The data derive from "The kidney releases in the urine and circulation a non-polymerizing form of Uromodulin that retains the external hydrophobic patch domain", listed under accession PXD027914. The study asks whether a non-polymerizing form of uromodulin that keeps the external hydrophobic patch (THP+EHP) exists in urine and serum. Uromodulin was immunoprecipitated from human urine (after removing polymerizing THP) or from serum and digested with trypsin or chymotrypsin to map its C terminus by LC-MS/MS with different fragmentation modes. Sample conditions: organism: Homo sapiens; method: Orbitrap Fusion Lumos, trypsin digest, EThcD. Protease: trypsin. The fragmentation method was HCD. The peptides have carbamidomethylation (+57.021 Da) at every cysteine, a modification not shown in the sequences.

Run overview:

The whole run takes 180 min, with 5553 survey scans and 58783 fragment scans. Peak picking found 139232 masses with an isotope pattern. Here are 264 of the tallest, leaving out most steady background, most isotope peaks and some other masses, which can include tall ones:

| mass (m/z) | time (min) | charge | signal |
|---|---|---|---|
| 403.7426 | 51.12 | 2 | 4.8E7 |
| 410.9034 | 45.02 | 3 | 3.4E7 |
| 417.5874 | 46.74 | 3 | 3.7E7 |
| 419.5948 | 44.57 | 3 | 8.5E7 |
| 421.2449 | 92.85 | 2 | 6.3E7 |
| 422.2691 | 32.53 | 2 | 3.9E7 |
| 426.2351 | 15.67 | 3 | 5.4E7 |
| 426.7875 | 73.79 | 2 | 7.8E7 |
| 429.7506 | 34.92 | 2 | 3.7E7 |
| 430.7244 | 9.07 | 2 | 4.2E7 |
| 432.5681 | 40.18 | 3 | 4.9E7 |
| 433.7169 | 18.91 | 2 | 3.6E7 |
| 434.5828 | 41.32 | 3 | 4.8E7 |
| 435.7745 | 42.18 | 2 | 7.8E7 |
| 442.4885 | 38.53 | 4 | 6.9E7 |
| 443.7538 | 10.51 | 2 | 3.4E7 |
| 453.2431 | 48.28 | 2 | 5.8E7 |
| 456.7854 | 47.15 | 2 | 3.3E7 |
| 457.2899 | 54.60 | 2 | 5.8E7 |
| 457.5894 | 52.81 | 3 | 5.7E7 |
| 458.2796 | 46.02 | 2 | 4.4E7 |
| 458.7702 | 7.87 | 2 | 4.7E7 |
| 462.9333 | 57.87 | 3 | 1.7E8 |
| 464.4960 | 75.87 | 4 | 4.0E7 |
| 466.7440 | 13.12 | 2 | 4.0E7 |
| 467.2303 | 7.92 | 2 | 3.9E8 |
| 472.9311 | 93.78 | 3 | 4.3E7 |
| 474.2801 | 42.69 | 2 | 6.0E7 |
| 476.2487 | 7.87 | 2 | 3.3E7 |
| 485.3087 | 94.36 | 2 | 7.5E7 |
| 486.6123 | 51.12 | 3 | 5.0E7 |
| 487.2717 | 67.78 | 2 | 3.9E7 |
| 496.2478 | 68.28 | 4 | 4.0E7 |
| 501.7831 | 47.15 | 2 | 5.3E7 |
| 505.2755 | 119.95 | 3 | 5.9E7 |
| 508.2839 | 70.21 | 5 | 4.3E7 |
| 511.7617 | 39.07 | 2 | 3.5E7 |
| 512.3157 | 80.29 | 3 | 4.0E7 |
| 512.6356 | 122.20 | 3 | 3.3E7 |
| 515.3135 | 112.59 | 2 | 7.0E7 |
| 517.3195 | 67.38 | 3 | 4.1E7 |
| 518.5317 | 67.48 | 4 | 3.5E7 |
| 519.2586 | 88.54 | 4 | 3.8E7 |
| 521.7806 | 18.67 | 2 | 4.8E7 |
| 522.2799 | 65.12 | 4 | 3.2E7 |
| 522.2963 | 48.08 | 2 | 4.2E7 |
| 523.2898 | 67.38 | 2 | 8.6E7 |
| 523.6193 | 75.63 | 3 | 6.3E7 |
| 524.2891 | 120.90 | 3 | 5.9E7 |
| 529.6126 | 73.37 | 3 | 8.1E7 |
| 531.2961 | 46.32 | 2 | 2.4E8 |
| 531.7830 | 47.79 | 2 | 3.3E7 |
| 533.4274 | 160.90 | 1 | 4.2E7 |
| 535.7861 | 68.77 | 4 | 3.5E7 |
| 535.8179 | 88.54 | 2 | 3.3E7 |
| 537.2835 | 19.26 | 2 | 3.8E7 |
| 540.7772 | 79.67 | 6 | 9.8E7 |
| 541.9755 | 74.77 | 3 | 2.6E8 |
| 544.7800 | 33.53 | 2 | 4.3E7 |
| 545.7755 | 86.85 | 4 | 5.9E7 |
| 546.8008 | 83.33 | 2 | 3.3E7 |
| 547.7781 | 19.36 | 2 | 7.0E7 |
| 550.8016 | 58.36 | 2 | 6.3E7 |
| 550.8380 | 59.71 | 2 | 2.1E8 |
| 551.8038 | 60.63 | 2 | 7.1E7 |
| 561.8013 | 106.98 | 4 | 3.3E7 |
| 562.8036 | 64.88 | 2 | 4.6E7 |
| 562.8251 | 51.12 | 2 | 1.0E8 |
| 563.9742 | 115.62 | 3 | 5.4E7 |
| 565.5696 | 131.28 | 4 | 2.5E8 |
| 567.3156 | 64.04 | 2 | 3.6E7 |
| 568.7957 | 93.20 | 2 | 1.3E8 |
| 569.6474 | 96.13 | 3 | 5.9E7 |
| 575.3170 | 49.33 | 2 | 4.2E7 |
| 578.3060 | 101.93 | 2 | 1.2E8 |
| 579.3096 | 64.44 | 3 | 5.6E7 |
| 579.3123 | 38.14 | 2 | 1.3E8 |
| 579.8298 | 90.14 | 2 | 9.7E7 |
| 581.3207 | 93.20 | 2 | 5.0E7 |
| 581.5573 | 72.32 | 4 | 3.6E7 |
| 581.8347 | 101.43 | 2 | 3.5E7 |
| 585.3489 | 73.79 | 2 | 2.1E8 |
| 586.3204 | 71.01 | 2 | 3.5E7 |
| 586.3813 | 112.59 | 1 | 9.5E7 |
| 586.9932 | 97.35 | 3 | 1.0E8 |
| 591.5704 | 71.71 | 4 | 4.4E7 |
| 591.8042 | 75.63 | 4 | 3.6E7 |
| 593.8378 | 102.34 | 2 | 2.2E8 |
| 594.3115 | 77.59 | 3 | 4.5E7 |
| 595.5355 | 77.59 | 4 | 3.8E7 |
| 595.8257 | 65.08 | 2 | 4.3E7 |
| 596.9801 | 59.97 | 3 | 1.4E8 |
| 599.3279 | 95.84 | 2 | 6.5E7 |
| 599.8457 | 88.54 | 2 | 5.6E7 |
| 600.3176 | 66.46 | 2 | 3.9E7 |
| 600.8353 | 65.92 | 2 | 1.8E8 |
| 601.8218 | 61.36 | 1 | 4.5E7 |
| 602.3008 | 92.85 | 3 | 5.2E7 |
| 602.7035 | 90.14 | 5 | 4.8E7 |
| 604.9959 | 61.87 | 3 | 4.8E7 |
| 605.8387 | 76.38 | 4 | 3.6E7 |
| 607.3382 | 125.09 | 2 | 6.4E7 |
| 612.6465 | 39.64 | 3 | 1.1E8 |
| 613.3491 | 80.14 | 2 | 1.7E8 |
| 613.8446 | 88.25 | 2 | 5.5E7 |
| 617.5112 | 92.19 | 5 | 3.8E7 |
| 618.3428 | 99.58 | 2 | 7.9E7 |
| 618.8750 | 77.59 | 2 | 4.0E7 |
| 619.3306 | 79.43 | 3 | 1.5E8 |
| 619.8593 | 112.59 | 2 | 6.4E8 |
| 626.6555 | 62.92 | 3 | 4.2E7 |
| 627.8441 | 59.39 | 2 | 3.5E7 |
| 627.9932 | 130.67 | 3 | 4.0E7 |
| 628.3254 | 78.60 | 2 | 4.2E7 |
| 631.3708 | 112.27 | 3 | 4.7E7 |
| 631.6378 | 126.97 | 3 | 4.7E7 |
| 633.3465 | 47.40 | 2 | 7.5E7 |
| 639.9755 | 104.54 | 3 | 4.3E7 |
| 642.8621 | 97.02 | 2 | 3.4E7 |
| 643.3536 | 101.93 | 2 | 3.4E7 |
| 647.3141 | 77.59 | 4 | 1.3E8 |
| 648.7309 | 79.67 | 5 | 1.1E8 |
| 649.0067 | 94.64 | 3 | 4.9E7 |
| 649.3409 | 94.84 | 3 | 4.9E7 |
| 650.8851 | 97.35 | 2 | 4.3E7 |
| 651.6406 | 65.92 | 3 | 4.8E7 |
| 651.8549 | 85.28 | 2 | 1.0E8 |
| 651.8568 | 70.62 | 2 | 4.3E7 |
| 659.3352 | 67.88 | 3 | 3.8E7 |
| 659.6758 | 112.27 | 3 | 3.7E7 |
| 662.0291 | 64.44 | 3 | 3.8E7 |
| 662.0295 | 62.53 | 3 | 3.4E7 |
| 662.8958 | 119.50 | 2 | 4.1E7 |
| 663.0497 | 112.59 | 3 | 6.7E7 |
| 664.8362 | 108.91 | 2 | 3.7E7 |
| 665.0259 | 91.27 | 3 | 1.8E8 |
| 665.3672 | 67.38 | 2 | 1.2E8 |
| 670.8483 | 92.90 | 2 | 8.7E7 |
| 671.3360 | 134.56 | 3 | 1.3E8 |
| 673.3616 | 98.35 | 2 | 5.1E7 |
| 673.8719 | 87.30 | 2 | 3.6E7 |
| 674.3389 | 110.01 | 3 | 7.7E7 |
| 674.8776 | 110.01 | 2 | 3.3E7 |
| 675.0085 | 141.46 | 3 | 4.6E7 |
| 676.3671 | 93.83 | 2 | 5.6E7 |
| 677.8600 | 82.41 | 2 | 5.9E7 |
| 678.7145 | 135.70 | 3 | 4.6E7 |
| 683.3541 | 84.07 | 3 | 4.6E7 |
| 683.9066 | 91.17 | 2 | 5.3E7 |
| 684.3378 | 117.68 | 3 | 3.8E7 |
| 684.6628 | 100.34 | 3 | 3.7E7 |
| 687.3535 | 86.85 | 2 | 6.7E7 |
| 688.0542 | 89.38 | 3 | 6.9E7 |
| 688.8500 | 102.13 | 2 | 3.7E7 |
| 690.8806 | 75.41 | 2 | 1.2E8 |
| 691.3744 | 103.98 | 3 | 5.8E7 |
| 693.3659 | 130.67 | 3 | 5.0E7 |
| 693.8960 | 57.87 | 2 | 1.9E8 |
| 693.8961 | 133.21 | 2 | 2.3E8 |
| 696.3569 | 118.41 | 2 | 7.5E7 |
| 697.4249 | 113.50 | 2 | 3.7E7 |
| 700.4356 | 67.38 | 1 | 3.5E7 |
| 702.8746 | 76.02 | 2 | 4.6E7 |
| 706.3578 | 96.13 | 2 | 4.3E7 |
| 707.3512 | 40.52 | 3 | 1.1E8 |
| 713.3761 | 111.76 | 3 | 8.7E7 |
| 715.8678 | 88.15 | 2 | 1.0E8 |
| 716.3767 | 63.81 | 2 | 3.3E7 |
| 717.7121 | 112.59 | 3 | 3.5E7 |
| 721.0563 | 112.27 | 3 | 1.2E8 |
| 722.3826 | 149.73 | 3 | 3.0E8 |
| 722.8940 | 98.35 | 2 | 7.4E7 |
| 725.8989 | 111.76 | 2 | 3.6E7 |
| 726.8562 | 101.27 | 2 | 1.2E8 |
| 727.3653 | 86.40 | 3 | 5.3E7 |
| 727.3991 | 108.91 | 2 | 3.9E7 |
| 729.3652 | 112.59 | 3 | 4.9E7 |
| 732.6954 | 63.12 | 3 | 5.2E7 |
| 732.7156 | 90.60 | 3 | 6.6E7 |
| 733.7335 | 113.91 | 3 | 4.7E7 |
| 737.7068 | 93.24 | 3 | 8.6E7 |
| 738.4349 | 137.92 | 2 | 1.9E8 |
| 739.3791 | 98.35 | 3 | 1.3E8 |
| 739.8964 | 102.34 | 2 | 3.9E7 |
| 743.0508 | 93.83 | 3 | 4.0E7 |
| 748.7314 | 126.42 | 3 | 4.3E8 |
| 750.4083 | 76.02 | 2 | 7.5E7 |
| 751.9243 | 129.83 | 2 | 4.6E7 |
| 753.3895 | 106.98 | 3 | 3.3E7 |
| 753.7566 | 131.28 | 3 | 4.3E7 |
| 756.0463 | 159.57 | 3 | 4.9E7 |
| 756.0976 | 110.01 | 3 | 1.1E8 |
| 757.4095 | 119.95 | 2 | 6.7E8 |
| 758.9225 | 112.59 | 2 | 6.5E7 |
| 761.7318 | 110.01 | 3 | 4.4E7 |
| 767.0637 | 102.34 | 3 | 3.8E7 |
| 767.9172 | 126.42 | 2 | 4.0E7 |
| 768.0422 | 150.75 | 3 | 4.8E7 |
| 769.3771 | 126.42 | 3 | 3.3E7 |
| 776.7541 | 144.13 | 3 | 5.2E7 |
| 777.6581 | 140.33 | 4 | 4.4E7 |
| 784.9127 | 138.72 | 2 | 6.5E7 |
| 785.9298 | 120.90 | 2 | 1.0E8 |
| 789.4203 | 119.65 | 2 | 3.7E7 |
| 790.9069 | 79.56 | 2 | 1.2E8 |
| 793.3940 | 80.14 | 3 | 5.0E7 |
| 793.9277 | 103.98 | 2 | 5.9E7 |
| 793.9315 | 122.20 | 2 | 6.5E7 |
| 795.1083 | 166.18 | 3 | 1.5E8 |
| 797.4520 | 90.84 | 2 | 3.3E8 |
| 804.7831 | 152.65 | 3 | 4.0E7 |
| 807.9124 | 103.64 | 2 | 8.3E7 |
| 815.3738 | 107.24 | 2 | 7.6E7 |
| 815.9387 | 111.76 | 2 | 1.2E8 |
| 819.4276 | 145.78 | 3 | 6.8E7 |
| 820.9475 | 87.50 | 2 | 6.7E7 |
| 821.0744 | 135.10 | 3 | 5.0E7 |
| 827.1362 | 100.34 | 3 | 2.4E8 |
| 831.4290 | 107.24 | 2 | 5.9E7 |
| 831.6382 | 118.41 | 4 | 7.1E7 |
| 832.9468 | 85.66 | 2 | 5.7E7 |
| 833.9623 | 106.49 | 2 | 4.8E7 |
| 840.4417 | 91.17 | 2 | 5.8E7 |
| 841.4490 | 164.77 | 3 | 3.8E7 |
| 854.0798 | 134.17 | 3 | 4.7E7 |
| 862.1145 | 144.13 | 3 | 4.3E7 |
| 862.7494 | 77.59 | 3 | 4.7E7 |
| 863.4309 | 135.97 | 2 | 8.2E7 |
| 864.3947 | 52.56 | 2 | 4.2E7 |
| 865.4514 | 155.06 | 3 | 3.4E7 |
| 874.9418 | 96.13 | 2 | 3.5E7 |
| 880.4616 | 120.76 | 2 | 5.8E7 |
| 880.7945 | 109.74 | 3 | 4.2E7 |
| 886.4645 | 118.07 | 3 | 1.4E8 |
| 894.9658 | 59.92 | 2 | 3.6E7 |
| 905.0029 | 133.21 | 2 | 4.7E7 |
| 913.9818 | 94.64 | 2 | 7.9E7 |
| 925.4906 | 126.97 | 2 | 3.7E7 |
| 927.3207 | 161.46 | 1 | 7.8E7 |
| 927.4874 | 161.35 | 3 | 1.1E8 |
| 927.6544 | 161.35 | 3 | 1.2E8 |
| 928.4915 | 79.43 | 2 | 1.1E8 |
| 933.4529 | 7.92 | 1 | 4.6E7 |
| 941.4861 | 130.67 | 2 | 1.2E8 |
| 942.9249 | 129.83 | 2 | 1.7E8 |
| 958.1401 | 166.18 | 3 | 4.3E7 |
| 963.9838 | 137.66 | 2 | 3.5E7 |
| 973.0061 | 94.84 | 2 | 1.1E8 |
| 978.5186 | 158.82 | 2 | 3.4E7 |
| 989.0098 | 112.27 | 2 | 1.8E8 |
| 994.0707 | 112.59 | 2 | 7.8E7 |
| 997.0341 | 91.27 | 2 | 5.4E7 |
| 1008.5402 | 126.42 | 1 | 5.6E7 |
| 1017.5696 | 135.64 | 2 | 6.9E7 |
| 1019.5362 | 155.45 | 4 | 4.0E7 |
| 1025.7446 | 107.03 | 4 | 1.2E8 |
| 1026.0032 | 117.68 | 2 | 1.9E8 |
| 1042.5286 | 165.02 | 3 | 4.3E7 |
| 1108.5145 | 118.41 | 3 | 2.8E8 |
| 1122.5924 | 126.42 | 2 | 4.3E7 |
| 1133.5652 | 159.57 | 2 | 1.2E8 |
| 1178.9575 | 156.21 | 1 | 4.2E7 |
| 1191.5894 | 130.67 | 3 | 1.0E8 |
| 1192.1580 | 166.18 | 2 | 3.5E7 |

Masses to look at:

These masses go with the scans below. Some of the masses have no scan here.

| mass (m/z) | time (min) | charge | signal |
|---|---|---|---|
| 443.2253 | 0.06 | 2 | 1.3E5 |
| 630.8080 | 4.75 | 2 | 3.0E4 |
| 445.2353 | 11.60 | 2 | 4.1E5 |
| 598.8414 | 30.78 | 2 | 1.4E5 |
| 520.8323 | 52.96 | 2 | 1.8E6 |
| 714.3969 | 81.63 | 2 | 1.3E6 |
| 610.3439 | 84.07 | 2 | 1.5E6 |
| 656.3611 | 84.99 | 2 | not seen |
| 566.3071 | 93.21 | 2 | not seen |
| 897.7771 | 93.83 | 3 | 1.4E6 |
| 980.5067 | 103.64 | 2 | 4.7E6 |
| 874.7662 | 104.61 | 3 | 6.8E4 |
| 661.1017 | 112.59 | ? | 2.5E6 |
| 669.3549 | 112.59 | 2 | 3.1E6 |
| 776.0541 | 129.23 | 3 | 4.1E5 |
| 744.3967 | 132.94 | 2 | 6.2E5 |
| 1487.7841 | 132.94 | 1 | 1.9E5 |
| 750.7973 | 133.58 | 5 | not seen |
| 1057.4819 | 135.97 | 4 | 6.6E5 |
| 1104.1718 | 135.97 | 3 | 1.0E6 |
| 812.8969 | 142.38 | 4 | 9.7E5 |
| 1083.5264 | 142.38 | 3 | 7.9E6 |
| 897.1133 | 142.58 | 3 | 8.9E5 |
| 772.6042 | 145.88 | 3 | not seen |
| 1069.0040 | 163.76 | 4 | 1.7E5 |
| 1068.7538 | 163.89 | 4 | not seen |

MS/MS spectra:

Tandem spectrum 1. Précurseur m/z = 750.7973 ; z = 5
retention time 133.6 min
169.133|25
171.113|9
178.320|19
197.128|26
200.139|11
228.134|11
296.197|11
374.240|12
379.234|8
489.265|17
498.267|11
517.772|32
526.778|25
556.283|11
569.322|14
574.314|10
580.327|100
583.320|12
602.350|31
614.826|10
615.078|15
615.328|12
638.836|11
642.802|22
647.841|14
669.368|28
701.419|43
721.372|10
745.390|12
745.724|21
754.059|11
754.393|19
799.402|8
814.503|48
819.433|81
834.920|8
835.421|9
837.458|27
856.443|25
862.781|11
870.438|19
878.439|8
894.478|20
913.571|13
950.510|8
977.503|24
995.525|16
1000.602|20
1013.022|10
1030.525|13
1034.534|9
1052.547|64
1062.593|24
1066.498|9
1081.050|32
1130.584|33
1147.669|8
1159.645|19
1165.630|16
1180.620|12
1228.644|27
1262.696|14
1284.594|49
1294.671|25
Match: GGGLDRLPAGTGIEPVVTCSHGEVKDFSVLVLDNIK - very strong, 99%
Identified fragments:
819.433 y22^3
1052.547 b12
814.503 y7
701.419 y6
1130.584 y20^2
517.772 b12-H2O^2
1081.050 y19^2
602.350 y5
669.368 b7
1228.644 y22^2
837.458 b9
197.128 int PV
526.778 b12^2
169.133 int PV-CO
1294.671 b14
1000.602 y9
894.478 b10
754.393 y20^3 iso1
489.265 y4
995.525 b11
1165.630 b13
647.841 b14^2
1262.696 y11
1030.525 y18^2
913.571 y8
583.320 b13^2
374.240 y3
228.134 int NI
638.836 b14-H2O^2
754.059 y20^3
498.267 b11^2
296.197 int PVV
556.283 b6
200.139 int NI-CO
574.314 b13-H2O^2
171.113 int GL
1034.534 b12-H2O
1147.669 y10
950.510 y17^2

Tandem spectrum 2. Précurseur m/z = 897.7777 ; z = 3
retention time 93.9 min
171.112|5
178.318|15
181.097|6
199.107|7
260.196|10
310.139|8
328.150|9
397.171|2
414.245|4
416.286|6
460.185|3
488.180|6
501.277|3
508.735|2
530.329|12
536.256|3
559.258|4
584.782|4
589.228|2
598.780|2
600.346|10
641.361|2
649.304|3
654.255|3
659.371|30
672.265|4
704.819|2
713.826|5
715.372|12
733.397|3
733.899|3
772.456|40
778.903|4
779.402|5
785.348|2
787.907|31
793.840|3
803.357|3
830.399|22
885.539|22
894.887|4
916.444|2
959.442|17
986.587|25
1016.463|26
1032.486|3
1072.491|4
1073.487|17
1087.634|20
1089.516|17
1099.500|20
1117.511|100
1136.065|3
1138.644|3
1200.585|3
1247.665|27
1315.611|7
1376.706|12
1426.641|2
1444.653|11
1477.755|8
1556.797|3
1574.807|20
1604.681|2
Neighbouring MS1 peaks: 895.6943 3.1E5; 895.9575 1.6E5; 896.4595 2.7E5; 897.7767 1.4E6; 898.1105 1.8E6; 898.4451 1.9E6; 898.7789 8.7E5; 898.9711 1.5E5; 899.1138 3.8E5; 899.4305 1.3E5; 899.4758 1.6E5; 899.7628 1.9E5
Match: RGSLSVDDEGTPTECTTLIENGVLK - very strong, 99%
Identified fragments:
1117.511 b11
772.456 y7
787.907 y14^2
659.371 y6
1247.665 y11
1016.463 b10
986.587 y9
885.539 y8
830.399 b8
1099.500 b11-H2O
1574.807 y14
1087.634 y10
959.442 b9
1089.516 a11
1376.706 y12
715.372 b7
530.329 y5
1444.653 b14
600.346 b6
260.196 y2
328.150 int PTE
310.139 int PTE-H2O
1477.755 y13
1315.611 b13
199.107 int TP
181.097 int TP-H2O
488.180 int PTEC
416.286 y4
779.402 y14-H2O^2 iso1
713.826 b14-H2O^2
171.112 int TP-CO
894.887 b17-H2O^2
1072.491 b20-H2O^2
414.245 b4
778.903 y14-H2O^2
559.258 b11^2
649.304 b13-H2O^2
501.277 b5
1556.797 y14-H2O
793.840 b15-H2O^2
508.735 b10^2
641.361 y6-H2O
1604.681 b15
1426.641 b14-H2O
589.228 int PTECT
598.780 b12-H2O^2

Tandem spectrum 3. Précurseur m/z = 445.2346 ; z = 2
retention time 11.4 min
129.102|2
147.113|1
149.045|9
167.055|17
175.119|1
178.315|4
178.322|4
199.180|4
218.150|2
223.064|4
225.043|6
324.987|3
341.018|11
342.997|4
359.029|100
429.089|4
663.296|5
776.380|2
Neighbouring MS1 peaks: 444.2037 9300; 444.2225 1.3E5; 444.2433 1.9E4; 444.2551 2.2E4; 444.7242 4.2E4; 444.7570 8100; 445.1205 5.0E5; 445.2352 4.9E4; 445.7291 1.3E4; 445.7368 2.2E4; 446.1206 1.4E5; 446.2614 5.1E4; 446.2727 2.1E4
Match: LLNSEDAK - strong, 90%
Identified fragments:
663.296 y6
199.180 a2
776.380 y7
218.150 y2
129.102 y1-H2O
147.113 y1

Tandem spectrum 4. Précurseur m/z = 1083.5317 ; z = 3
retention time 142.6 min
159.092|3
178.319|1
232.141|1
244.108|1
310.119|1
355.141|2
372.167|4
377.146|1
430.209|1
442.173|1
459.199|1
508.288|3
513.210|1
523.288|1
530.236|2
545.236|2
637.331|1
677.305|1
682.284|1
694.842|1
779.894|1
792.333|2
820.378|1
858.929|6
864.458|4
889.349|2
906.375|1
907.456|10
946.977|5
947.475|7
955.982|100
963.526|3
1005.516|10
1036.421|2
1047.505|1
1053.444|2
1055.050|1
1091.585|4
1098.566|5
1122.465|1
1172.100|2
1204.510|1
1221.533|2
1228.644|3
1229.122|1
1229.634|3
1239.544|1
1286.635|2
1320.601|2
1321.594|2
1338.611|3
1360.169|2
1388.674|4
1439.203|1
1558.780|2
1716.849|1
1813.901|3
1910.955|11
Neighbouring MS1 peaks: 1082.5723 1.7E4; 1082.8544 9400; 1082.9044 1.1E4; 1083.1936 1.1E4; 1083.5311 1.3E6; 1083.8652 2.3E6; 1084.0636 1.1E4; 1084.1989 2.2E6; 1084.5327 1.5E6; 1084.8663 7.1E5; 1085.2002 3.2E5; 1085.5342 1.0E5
Match: WGQSAFDNFSVVPPGTGICHQVNLEYLGR - strong, 90%
Identified fragments:
955.982 y17^2
1910.955 y17
907.456 y16^2
1005.516 y18^2
947.475 y17-NH3^2
858.929 y15^2
946.977 y17-H2O^2
1098.566 y20^2
372.167 b3
1388.674 y11
864.458 y7
1091.585 y9
1813.901 y16
963.526 y8
159.092 immonium W
1229.634 y22^2 iso1
1228.644 y10
508.288 y4
1338.611 b12
1036.421 b9-NH3
1221.533 b11-H2O
1321.594 b12-NH3
1360.169 y24^2
889.349 b8-NH3
792.333 b7
1053.444 b9
530.236 b5
1320.601 b12-H2O
1286.635 y23^2
1172.100 y21^2
1558.780 y13
355.141 b3-NH3
523.288 int PPGTGI
1716.849 y15
1229.122 y22^2
232.141 y2
637.331 y5
677.305 b6
1055.050 y19^2
1239.544 b11
779.894 y13^2
1122.465 b10-H2O
1439.203 y26^2
377.146 int FDN
459.199 b4
694.842 y11^2
906.375 b8
513.210 b5-NH3
244.108 b2
442.173 b4-NH3

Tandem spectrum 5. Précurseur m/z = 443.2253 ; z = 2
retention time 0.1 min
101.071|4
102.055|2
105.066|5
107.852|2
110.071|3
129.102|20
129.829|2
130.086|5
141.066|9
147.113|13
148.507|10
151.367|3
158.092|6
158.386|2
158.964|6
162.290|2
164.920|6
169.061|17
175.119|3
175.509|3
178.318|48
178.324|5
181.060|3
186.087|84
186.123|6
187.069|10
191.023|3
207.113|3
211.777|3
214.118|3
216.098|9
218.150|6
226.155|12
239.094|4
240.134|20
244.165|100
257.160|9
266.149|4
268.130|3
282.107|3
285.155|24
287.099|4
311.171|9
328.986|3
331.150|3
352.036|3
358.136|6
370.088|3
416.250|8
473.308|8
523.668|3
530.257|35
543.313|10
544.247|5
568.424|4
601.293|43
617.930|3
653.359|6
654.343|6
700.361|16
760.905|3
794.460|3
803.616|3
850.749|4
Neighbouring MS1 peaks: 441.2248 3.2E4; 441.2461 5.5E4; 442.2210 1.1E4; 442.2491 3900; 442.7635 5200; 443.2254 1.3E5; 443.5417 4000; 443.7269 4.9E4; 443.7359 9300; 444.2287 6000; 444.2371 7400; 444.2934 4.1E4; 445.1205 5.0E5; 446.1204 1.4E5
Match: ANVAGGGDPK - strong, 90%
Identified fragments:
244.165 y2
186.087 b2
601.293 y7
530.257 y6
285.155 b3
129.102 y1-H2O
169.061 b2-NH3
700.361 y8
147.113 y1
226.155 y2-H2O
257.160 a3
158.092 a2
186.123 int NV-CO
130.086 y1-NH3
287.099 int GGGD
268.130 b3-NH3
214.118 int NV

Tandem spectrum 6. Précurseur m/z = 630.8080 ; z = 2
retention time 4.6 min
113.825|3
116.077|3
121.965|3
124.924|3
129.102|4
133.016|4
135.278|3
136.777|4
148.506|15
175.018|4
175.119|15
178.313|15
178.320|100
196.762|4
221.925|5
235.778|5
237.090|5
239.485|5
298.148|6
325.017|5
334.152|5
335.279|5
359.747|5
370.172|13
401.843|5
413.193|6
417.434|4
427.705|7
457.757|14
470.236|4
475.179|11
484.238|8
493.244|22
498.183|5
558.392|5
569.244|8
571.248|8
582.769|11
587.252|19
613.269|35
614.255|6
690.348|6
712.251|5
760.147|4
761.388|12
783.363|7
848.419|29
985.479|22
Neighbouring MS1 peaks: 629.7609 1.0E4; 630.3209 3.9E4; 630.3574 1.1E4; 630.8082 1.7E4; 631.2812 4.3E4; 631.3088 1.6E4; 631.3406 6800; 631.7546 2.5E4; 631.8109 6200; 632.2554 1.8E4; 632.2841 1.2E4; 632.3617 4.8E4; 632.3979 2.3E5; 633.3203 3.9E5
Match: FQHSAAQTSQR - very strong, 99%
Identified fragments:
848.419 y8
493.244 y9^2
985.479 y9
175.119 y1
761.388 y7
484.238 y9-H2O^2
413.193 b3
690.348 y6

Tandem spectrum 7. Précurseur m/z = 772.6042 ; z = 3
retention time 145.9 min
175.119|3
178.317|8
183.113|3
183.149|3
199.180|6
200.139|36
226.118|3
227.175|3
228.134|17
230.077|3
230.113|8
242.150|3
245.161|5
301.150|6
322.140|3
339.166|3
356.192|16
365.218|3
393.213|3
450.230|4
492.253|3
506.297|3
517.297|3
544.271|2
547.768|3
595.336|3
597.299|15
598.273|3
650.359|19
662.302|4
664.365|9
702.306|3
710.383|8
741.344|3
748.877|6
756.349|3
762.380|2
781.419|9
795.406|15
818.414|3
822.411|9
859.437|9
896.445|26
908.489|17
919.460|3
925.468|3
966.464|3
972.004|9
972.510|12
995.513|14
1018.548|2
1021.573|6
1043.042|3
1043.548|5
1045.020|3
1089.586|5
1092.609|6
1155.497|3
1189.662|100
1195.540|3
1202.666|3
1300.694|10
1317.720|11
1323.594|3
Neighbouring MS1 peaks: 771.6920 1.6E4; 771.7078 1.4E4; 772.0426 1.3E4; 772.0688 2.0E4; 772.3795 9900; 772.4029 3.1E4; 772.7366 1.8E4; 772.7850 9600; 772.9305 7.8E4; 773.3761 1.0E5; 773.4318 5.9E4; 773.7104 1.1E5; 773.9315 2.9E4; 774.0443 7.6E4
Match: no confident match
Some peaks fit a peptide that may have been co-isolated: DNPIQHLTM(+15.99)EQVDAIFSSTR/3 at m/z 773.37, with y1 175.119, b2 230.077, y4 450.230, y5 597.299, y6 710.383, y7 781.419, b7 818.414, y8 896.445, b8 919.460, y9 995.513, b10 1195.540, b11 1323.594

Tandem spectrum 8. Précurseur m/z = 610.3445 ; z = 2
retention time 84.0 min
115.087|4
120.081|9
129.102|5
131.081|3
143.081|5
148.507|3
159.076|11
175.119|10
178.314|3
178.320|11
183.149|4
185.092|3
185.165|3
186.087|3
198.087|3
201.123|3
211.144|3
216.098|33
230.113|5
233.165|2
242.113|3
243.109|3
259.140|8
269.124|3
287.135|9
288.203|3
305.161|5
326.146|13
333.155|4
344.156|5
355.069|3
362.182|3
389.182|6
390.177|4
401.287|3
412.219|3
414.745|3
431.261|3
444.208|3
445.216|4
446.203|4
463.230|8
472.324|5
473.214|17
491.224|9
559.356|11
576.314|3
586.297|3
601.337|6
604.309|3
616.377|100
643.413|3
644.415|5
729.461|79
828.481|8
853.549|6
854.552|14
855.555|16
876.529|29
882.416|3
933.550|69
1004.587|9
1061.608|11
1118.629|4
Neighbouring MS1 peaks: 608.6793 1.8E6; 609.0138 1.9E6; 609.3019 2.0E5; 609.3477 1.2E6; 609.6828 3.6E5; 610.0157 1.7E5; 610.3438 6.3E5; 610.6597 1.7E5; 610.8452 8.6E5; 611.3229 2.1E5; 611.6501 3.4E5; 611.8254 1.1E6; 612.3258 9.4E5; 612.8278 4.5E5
Match: ATGGGFLGLAISR - moderate, 75%
Identified fragments:
616.377 y6
729.461 y7
933.550 y9
216.098 int TGG
876.529 y8
473.214 b6-H2O
326.146 b5-H2O
559.356 y5
159.076 int TG
175.119 y1
287.135 b4
491.224 b6
120.081 immonium F
259.140 a4
463.230 a6
601.337 parent-H2O^2
230.113 b3
344.156 b5
576.314 a7
198.087 int TGG-H2O
586.297 b7-H2O
201.123 int IS
431.261 int FLGL
269.124 b4-H2O
131.081 int TG-CO
604.309 b7

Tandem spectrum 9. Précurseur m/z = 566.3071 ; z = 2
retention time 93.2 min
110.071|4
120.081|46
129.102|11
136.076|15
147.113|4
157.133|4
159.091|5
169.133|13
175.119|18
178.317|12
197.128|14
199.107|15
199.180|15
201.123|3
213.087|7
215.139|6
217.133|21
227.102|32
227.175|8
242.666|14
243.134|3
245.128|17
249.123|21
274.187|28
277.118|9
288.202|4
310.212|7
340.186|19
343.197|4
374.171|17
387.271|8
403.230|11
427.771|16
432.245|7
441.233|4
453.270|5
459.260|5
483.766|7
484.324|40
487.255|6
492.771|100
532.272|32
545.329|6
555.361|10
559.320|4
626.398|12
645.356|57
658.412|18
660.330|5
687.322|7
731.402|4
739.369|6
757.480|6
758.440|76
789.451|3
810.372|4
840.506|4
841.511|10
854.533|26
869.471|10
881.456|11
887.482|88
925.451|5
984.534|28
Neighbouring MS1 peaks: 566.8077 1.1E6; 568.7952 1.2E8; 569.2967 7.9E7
Match: FPELLEEVR - very strong, 99%
Identified fragments:
492.771 y8^2
887.482 y7
758.440 y6
645.356 y5
120.081 immonium F
532.272 y4
227.102 int PE
274.187 y2
984.534 y8
217.133 a2
340.186 int PEL
175.119 y1
245.128 b2
374.171 b3
199.107 int PE-CO
403.230 y3
869.471 y7-H2O
483.766 y8-H2O^2
487.255 b4
215.139 int EL-CO
459.260 a4
453.270 int PELL
243.134 int EL
Probable second peptide in the scan: LLEDDKHYFPDYTAAPVIR/4 at m/z 566.54, with b2 227.175, y2 288.202, y3 387.271, y4 484.324, y5 555.361, y6 626.398

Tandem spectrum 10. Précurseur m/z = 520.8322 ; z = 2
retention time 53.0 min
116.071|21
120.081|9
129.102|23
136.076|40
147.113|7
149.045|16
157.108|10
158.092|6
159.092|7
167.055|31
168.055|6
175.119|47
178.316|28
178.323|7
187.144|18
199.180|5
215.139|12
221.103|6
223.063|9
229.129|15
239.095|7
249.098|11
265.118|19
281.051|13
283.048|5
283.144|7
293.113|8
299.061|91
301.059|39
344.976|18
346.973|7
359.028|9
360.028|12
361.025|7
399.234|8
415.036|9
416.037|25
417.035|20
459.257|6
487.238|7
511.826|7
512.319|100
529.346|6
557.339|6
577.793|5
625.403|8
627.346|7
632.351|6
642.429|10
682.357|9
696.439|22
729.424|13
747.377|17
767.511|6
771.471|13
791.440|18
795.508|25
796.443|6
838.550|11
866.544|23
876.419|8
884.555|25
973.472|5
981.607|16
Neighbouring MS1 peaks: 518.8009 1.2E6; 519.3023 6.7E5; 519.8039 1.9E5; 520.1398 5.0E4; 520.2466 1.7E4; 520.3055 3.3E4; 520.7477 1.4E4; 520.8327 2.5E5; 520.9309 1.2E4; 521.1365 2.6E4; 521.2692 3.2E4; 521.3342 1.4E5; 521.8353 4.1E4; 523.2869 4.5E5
Match: RLELLAVAR - very strong, 99%
Identified fragments:
512.319 b4
175.119 y1
884.555 y8
795.508 b7
866.544 b8
696.439 b6
229.129 y2-NH3
771.471 y7
838.550 a8
157.108 y1-H2O
642.429 y6
399.234 b3
625.403 b5
511.826 parent-H2O^2
767.511 a7
529.346 y5
158.092 y1-NH3

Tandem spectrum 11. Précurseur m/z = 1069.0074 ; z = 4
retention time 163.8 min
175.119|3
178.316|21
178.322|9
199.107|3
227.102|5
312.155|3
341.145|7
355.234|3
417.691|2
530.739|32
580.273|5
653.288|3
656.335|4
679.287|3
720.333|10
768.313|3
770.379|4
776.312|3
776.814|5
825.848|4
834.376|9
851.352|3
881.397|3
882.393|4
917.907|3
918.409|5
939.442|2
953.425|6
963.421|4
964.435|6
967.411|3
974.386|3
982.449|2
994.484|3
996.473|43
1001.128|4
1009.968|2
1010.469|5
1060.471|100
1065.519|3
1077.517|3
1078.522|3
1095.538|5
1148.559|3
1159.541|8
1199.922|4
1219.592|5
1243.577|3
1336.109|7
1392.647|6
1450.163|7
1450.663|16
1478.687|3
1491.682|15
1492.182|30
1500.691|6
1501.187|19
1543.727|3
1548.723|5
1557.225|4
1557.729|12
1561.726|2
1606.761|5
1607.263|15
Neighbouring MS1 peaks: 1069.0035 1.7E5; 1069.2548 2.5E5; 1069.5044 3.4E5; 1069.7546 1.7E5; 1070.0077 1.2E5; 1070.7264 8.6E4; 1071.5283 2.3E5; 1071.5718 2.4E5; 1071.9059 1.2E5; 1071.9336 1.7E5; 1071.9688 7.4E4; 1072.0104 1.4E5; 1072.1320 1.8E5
Match: GACNYLCKPADADDVLAALLSEHADLDTLVPENPM(+15.99)SVDR isolated at M+1 - strong, 90%
Identified fragments:
1060.471 y9
996.473 y9-CH4SO
530.739 y9^2
1492.182 b28-NH3^2
1501.187 b28^2 iso1
1450.663 b27^2 iso1
1607.263 b30^2 iso1
1491.682 b28-H2O^2
1557.729 b29^2 iso1
720.333 y6
834.376 y7
1159.541 y10
1450.163 b27^2
341.145 int PEN
1336.109 b25^2
1500.691 b28^2
1392.647 b26^2
953.425 b18^2
1606.761 b30^2
1095.538 y10-CH4SO
918.409 b17^2 iso1
1548.723 b29-NH3^2
1010.469 b19^2 iso1
227.102 int PE
580.273 y10^2
776.814 b14^2 iso1
1219.592 y22^2
825.848 b15^2
963.421 y8
882.393 b16^2
656.335 y6-CH4SO
1557.225 b29^2
770.379 y7-CH4SO
967.411 b8
175.119 y1
917.907 b17^2
776.312 b14^2
679.287 b6
355.234 int VLAA
199.107 int PE-CO
1009.968 b19^2
417.691 y7^2

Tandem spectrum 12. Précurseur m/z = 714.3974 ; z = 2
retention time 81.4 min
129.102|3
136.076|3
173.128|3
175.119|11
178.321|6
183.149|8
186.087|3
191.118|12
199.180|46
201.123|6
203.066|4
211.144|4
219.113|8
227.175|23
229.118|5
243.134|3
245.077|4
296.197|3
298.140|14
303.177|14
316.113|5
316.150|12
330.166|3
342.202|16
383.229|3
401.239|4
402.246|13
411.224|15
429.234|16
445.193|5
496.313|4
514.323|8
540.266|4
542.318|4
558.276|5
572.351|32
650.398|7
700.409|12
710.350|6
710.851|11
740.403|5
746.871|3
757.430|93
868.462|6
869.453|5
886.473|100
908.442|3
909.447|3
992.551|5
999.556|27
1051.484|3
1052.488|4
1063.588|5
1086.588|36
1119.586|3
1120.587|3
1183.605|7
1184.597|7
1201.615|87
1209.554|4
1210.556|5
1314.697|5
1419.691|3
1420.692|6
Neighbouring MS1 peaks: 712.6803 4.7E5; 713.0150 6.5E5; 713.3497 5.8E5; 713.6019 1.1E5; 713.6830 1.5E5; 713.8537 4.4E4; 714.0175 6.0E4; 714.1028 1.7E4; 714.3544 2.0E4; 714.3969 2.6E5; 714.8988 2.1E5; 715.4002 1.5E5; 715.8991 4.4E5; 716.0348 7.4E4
Match: LLDSLEGQGLVQR - very strong, 99%
Identified fragments:
886.473 y8
757.430 y7
1201.615 y11
199.180 a2
1086.588 y10
572.351 y5
999.556 y9
227.175 b2
342.202 b3
429.234 b4
411.224 b4-H2O
298.140 int LDS-H2O
303.177 y2
402.246 y3
700.409 y6
316.150 int LDS
175.119 y1
514.323 a5
1184.597 y11-NH3
1183.605 y11-H2O
868.462 y8-H2O
201.123 int SL
1314.697 y12
445.193 int DSLE
740.403 y7-NH3
869.453 y8-NH3
229.118 int LD
203.066 int DS
542.318 b5
401.239 a4
243.134 int LE
173.128 int SL-CO
186.087 int GQ
330.166 int SLE

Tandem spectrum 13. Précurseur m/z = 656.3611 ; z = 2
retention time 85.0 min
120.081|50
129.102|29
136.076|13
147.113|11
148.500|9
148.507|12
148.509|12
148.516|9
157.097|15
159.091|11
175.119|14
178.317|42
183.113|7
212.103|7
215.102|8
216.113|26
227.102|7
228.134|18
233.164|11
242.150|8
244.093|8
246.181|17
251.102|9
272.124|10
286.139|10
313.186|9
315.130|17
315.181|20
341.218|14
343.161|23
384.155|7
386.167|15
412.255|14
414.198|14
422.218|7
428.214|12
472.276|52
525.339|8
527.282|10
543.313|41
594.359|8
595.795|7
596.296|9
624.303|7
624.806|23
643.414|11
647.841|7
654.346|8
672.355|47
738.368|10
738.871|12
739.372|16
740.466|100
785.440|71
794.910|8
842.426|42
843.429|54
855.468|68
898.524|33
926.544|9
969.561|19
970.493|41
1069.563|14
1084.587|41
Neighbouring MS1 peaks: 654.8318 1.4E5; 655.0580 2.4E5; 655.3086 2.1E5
Match: GAVDALIEAPEVK - very strong, 99%
Identified fragments:
785.440 y7
472.276 y4
672.355 y6
543.313 y5
1084.587 y10
898.524 y8
129.102 y1-H2O
343.161 b4
969.561 y9
228.134 b3
246.181 y2
414.198 b5
147.113 y1
286.139 int AVD
527.282 b6
654.346 y6-H2O
647.841 parent-NH3^2

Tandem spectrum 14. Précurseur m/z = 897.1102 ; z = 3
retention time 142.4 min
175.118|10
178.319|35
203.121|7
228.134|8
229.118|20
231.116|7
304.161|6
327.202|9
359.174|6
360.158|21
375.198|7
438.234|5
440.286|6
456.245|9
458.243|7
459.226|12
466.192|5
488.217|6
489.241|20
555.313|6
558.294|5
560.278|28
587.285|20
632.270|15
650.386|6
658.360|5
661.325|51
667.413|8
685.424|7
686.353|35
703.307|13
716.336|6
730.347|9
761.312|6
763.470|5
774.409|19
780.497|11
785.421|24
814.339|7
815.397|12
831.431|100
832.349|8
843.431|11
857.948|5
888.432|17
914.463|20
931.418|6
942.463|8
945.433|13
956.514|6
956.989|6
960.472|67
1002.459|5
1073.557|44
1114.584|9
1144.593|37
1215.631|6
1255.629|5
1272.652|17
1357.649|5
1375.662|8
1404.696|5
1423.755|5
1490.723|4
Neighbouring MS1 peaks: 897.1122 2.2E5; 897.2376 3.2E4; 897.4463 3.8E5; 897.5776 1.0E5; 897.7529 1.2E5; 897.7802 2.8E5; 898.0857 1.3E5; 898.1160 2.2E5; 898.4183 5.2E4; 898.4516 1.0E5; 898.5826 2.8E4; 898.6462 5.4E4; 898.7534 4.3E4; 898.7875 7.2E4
Match: VEMVQVVEPSTSMQALEGLTANAER - very strong, 99%
Identified fragments:
831.431 y8
960.472 y9
661.325 y6
1073.557 y10
1144.593 y11
686.353 b6
560.278 y5
785.421 b7
360.158 b3
914.463 b8
587.285 b5
229.118 b2
489.241 y4
774.409 y7
888.432 y17^2
1272.652 y12
632.270 int PSTSMQ
459.226 b4
175.118 y1
327.202 int VQV
456.245 int QVVE
228.134 int VQ
942.463 y9-H2O
231.116 int MV
375.198 y3
203.121 int MV-CO
458.243 int MVQV
359.174 int MVQ
488.217 int EMVQ
304.161 y2
658.360 a6
1255.629 y12-NH3
1490.723 y14

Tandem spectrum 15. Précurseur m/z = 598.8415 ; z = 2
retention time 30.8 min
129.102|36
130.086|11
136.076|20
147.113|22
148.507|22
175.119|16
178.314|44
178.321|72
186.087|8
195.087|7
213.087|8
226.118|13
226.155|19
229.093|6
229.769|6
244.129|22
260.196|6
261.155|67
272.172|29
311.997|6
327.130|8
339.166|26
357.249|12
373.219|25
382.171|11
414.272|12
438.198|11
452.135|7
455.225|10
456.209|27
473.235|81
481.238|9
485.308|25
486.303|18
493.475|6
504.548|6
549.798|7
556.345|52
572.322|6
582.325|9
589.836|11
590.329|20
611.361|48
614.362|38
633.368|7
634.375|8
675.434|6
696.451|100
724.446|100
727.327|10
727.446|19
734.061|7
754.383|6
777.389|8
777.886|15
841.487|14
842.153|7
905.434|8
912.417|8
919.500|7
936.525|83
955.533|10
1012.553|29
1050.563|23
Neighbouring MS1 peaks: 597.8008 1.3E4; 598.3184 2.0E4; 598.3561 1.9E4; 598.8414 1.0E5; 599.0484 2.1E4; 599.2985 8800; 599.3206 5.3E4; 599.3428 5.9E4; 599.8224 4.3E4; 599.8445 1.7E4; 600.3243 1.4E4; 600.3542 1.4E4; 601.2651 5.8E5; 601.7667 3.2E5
Match: unidentified

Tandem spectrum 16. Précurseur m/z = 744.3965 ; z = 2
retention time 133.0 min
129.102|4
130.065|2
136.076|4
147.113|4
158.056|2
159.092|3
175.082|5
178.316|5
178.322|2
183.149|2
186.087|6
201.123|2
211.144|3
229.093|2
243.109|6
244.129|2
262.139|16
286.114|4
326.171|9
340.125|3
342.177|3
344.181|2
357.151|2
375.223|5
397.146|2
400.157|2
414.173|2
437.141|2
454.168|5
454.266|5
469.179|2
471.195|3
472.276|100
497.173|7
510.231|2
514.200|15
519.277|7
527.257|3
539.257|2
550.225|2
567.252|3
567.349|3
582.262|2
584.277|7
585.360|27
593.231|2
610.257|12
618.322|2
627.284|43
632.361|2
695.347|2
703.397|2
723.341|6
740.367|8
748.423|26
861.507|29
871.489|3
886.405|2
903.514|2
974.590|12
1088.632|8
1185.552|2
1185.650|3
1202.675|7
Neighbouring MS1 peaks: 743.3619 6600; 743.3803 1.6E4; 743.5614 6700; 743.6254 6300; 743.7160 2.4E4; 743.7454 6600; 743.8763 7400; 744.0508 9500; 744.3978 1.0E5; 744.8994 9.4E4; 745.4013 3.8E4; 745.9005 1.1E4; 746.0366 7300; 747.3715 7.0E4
Match: (+43.01)-GGQNNLLYLPLDK - strong, 85%
Identified fragments:
472.276 y4
627.284 b6
861.507 y7
585.360 y5
748.423 y6
262.139 y2
514.200 b5
610.257 b6-NH3
974.590 y8
326.171 int PLD
740.367 b7
1088.632 y9
1202.675 y10
497.173 b5-NH3
186.087 int GQ
243.109 int QN
723.341 b7-NH3
454.266 y4-H2O
375.223 y3
286.114 b3
136.076 immonium Y
147.113 y1
129.102 y1-H2O
567.349 y5-H2O
211.144 int LP
342.177 int NNL
1185.650 y10-NH3
400.157 b4
357.151 int QNN
183.149 int LP-CO
158.056 b2
244.129 y2-H2O
886.405 b8-NH3
229.093 int NN
414.173 int GQNN

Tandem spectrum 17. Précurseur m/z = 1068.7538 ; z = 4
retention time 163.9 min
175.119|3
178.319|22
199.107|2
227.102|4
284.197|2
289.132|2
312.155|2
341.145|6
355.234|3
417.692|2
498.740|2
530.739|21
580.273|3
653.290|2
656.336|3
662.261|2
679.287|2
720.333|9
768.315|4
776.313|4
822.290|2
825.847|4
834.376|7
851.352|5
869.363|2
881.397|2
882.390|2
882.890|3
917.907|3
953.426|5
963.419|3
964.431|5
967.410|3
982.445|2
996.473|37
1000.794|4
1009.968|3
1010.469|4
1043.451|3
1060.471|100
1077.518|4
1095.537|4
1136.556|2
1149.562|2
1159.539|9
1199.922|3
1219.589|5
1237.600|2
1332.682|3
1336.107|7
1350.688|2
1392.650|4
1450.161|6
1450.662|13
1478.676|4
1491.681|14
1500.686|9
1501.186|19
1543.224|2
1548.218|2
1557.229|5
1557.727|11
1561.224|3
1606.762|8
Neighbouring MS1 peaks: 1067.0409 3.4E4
Match: GACNYLCKPADADDVLAALLSEHADLDTLVPENPM(+15.99)SVDR - strong, 90%
Identified fragments:
1060.471 y9
996.473 y9-CH4SO
530.739 y9^2
1501.186 b28^2 iso1
1491.681 b28-H2O^2
1450.662 b27^2 iso1
1557.727 b29^2 iso1
720.333 y6
1500.686 b28^2
1159.539 y10
1606.762 b30^2
1336.107 b25^2
834.376 y7
1450.161 b27^2
341.145 int PEN
1219.589 y22^2
1557.229 b29^2
953.426 b18^2
1010.469 b19^2 iso1
1392.650 b26^2
825.847 b15^2
776.313 b14^2
1000.794 b28^3
227.102 int PE
1095.537 y10-CH4SO
967.410 b8
580.273 y10^2
882.890 b16^2 iso1
1009.968 b19^2
917.907 b17^2
963.419 y8
355.234 int VLAA
1043.451 y9-NH3
175.119 y1
656.336 y6-CH4SO
1548.218 b29-H2O^2
882.390 b16^2
289.132 int CK
284.197 int VLA
498.740 y9-CH4SO^2
199.107 int PE-CO
662.261 b6-NH3
417.692 y7^2
679.287 b6
822.290 b7-NH3

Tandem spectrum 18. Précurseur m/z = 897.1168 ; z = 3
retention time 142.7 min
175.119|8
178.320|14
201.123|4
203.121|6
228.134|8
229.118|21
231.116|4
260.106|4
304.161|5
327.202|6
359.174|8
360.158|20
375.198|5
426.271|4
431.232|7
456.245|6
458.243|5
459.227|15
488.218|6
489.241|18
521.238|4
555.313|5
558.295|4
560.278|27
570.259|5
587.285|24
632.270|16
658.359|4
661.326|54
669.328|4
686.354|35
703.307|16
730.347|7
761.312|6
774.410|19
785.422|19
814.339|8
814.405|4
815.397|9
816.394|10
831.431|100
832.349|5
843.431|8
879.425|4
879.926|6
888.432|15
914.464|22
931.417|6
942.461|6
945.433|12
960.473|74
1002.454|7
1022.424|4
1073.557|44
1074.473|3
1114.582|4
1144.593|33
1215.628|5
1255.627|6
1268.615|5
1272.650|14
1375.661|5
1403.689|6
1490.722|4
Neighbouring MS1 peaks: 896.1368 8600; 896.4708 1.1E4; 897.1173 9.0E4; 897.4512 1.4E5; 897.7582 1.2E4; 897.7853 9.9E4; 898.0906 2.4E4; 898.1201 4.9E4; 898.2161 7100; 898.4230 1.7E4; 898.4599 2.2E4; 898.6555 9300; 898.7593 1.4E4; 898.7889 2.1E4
The same precursor as scan 14 and at about the same time. Shared peaks include scan 14's y7, y8, y9, y10, y11, y12, y14 and y17^2.
Match: VEMVQVVEPSTSMQALEGLTANAER - strong, 90%
Identified fragments:
831.431 y8
960.473 y9
661.326 y6
1073.557 y10
686.354 b6
1144.593 y11
560.278 y5
587.285 b5
914.464 b8
229.118 b2
360.158 b3
785.422 b7
774.410 y7
489.241 y4
632.270 int PSTSMQ
888.432 y17^2
459.227 b4
1272.650 y12
359.174 int MVQ
175.119 y1
228.134 int VQ
431.232 a4
879.926 y17-NH3^2
327.202 int VQV
456.245 int QVVE
203.121 int MV-CO
1403.689 y13
1255.627 y12-NH3
488.218 int EMVQ
942.461 y9-H2O
1268.615 b12-H2O
304.161 y2
375.198 y3
458.243 int MVQV
570.259 b5-NH3
1490.722 y14
201.123 a2
260.106 int MQ
231.116 int MV
426.271 int VQVV
669.328 b6-NH3
879.425 y17-H2O^2
814.405 y8-NH3
658.359 a6

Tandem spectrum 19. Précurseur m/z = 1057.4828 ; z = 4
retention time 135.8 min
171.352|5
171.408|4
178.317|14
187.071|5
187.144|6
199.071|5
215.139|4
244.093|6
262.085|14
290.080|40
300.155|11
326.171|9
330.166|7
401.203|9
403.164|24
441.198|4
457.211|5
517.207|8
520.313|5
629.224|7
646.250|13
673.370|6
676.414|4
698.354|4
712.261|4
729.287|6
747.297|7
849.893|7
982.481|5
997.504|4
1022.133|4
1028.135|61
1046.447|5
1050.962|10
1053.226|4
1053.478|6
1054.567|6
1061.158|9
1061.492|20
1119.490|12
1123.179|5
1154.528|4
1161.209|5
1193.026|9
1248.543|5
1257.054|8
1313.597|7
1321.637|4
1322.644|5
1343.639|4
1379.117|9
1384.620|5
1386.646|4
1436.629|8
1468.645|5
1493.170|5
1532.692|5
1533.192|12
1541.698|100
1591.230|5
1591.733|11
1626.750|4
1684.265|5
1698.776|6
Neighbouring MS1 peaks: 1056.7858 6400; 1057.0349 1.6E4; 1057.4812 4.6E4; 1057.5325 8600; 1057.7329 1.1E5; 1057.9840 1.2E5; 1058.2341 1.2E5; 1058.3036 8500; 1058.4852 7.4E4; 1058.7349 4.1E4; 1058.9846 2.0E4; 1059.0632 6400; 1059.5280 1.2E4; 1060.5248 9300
Match: not identified

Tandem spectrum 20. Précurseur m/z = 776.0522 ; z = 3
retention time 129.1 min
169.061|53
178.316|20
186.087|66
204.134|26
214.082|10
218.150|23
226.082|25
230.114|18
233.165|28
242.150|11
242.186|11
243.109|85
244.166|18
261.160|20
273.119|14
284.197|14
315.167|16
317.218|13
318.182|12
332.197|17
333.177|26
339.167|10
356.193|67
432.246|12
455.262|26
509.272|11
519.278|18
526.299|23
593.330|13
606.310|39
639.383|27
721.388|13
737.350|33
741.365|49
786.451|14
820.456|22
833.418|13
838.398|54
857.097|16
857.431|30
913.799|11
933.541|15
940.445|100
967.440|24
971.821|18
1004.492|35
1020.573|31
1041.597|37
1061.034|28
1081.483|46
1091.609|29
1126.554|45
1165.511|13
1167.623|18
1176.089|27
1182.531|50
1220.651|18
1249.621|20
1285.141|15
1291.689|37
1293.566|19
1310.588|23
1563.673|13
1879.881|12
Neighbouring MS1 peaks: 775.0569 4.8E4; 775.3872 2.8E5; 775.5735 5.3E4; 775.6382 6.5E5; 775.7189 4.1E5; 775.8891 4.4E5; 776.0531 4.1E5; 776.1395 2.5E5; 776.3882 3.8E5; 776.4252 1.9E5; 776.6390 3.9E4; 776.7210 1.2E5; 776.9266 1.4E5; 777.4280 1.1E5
Match: NQLVALFTQQTNETMSSVEGK isolated at M+1 - very strong, 99%
Identified fragments:
243.109 b2
356.193 b3
838.398 y8
1182.531 y11
1081.483 y10
606.310 y6
737.350 y7
233.165 int LF-CO
639.383 b6
204.134 y2
333.177 y3
455.262 b4
226.082 b2-NH3
967.440 y9
1310.588 y12
526.299 b5
261.160 int LF
1293.566 y12-NH3
230.114 int TQ
519.278 y5
332.197 int ALF
315.167 y3-H2O
786.451 b7
284.197 int LVA
1165.511 y11-NH3
432.246 y4
509.272 b5-NH3
242.150 int QL
339.167 b3-NH3

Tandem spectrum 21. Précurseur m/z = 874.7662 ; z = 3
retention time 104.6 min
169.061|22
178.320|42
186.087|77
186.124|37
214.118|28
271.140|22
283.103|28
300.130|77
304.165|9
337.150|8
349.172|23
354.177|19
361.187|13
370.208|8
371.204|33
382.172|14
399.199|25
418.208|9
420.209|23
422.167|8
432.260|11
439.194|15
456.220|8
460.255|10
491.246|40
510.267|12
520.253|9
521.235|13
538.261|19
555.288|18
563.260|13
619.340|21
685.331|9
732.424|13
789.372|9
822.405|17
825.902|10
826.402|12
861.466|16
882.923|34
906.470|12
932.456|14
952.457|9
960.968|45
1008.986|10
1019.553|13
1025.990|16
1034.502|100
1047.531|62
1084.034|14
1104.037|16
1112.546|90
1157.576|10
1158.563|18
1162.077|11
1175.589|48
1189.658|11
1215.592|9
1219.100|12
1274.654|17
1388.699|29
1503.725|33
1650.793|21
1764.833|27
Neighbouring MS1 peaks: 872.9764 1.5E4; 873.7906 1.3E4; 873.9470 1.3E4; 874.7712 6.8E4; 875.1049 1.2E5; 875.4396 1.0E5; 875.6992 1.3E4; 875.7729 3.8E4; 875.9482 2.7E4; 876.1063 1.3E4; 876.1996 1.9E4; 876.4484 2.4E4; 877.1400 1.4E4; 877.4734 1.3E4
Match: GQNVGVFGVNFDNVQGAELKEASDK - very strong, 98%
Identified fragments:
1034.502 y19^2
1112.546 y21^2
186.087 b2
300.130 b3
1047.531 y10
1175.589 y11
960.968 y18^2
186.124 int NV-CO
882.923 y16^2
371.204 a4
1503.725 y14
1388.699 y13
214.118 int NV
283.103 b3-NH3
1764.833 y16
399.199 b4
420.209 y4
349.172 y3
169.061 b2-NH3
271.140 int NVG
1650.793 y15
538.261 b6-NH3
555.288 b6
1158.563 y11-NH3
1274.654 y12
1025.990 y19-NH3^2
1104.037 y21-NH3^2
439.194 b5-NH3
932.456 y17^2
1084.034 y20^2
382.172 b4-NH3
361.187 int VNF
826.402 y15^2 iso1
1219.100 y23^2
1162.077 y22^2
1157.576 y11-H2O
825.902 y15^2
952.457 y18-NH3^2
418.208 int FGVN
685.331 b7-NH3
304.165 int GVF
370.208 int NVGV
456.220 b5

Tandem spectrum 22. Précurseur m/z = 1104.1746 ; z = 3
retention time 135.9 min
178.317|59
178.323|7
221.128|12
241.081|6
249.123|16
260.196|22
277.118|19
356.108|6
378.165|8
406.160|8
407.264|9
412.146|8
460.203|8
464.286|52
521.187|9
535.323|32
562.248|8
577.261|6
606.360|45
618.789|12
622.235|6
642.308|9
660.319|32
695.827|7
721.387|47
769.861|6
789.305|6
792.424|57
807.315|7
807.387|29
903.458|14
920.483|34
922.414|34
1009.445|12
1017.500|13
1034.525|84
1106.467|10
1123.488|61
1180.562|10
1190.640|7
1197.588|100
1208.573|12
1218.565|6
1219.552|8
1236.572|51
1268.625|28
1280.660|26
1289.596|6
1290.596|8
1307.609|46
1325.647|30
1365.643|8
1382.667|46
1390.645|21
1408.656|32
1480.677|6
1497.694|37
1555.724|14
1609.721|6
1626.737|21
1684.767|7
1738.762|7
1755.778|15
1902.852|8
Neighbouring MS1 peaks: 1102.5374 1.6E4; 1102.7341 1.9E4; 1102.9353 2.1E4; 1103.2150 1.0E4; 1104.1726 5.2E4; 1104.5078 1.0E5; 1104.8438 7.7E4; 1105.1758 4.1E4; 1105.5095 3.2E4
Match: KSDESLFDSNIATFEEDGGAYNQADAAGFIK - very strong, 99%
Identified fragments:
1197.588 y11
1034.525 y10
1123.488 b10
792.424 y8
464.286 y4
1236.572 b11
721.387 y7
1307.609 b12
1382.667 y14
606.360 y6
1497.694 y15
922.414 b8
920.483 y9
535.323 y5
660.319 b6
1408.656 b13
1325.647 y13
807.387 b7
1268.625 y12
260.196 y2
1390.645 b13-H2O
1626.737 y16
277.118 int FE
249.123 int TF
1755.778 y17
1555.724 b14
903.458 y9-NH3
1017.500 y10-NH3
221.128 int TF-CO
1208.573 a11
1009.445 b9
618.789 b11^2
1106.467 b10-NH3
1180.562 y11-NH3
642.308 b6-H2O
521.187 int FEED
407.264 y3
1219.552 b11-NH3
460.203 b4
1365.643 y14-NH3
562.248 b10^2
406.160 int FEE
378.165 int TFE
1902.852 y18
1290.596 b12-H2O iso1
1738.762 y17-NH3
1684.767 b15
695.827 b13-H2O^2
1480.677 y15-NH3
1218.565 b11-H2O
1289.596 b12-H2O
1609.721 y16-NH3

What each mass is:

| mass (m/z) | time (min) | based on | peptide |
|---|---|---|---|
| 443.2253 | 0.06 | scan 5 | ANVAGGGDPK |
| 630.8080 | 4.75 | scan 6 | FQHSAAQTSQR |
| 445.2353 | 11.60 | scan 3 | LLNSEDAK |
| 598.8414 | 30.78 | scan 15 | no label |
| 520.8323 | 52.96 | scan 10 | RLELLAVAR |
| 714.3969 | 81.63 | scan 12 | LLDSLEGQGLVQR |
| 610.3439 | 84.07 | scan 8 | ATGGGFLGLAISR (uncertain) |
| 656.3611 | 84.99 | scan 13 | GAVDALIEAPEVK |
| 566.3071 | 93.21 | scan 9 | FPELLEEVR |
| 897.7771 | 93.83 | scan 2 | RGSLSVDDEGTPTECTTLIENGVLK |
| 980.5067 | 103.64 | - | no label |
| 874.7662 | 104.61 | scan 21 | GQNVGVFGVNFDNVQGAELKEASDK |
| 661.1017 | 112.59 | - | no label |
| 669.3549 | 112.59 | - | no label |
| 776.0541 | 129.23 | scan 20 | NQLVALFTQQTNETMSSVEGK isolated at M+1 |
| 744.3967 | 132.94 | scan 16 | (+43.01)-GGQNNLLYLPLDK |
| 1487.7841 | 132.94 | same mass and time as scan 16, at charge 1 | (+43.01)-GGQNNLLYLPLDK |
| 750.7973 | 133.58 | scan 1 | GGGLDRLPAGTGIEPVVTCSHGEVKDFSVLVLDNIK |
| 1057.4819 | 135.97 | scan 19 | no label |
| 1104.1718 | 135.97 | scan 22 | KSDESLFDSNIATFEEDGGAYNQADAAGFIK |
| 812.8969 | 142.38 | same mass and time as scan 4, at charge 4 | WGQSAFDNFSVVPPGTGICHQVNLEYLGR |
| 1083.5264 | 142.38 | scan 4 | WGQSAFDNFSVVPPGTGICHQVNLEYLGR |
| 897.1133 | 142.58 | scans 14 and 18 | VEMVQVVEPSTSMQALEGLTANAER |
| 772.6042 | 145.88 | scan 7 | no label |
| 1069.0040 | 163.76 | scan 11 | GACNYLCKPADADDVLAALLSEHADLDTLVPENPM(+15.99)SVDR isolated at M+1 |
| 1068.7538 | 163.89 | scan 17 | GACNYLCKPADADDVLAALLSEHADLDTLVPENPM(+15.99)SVDR |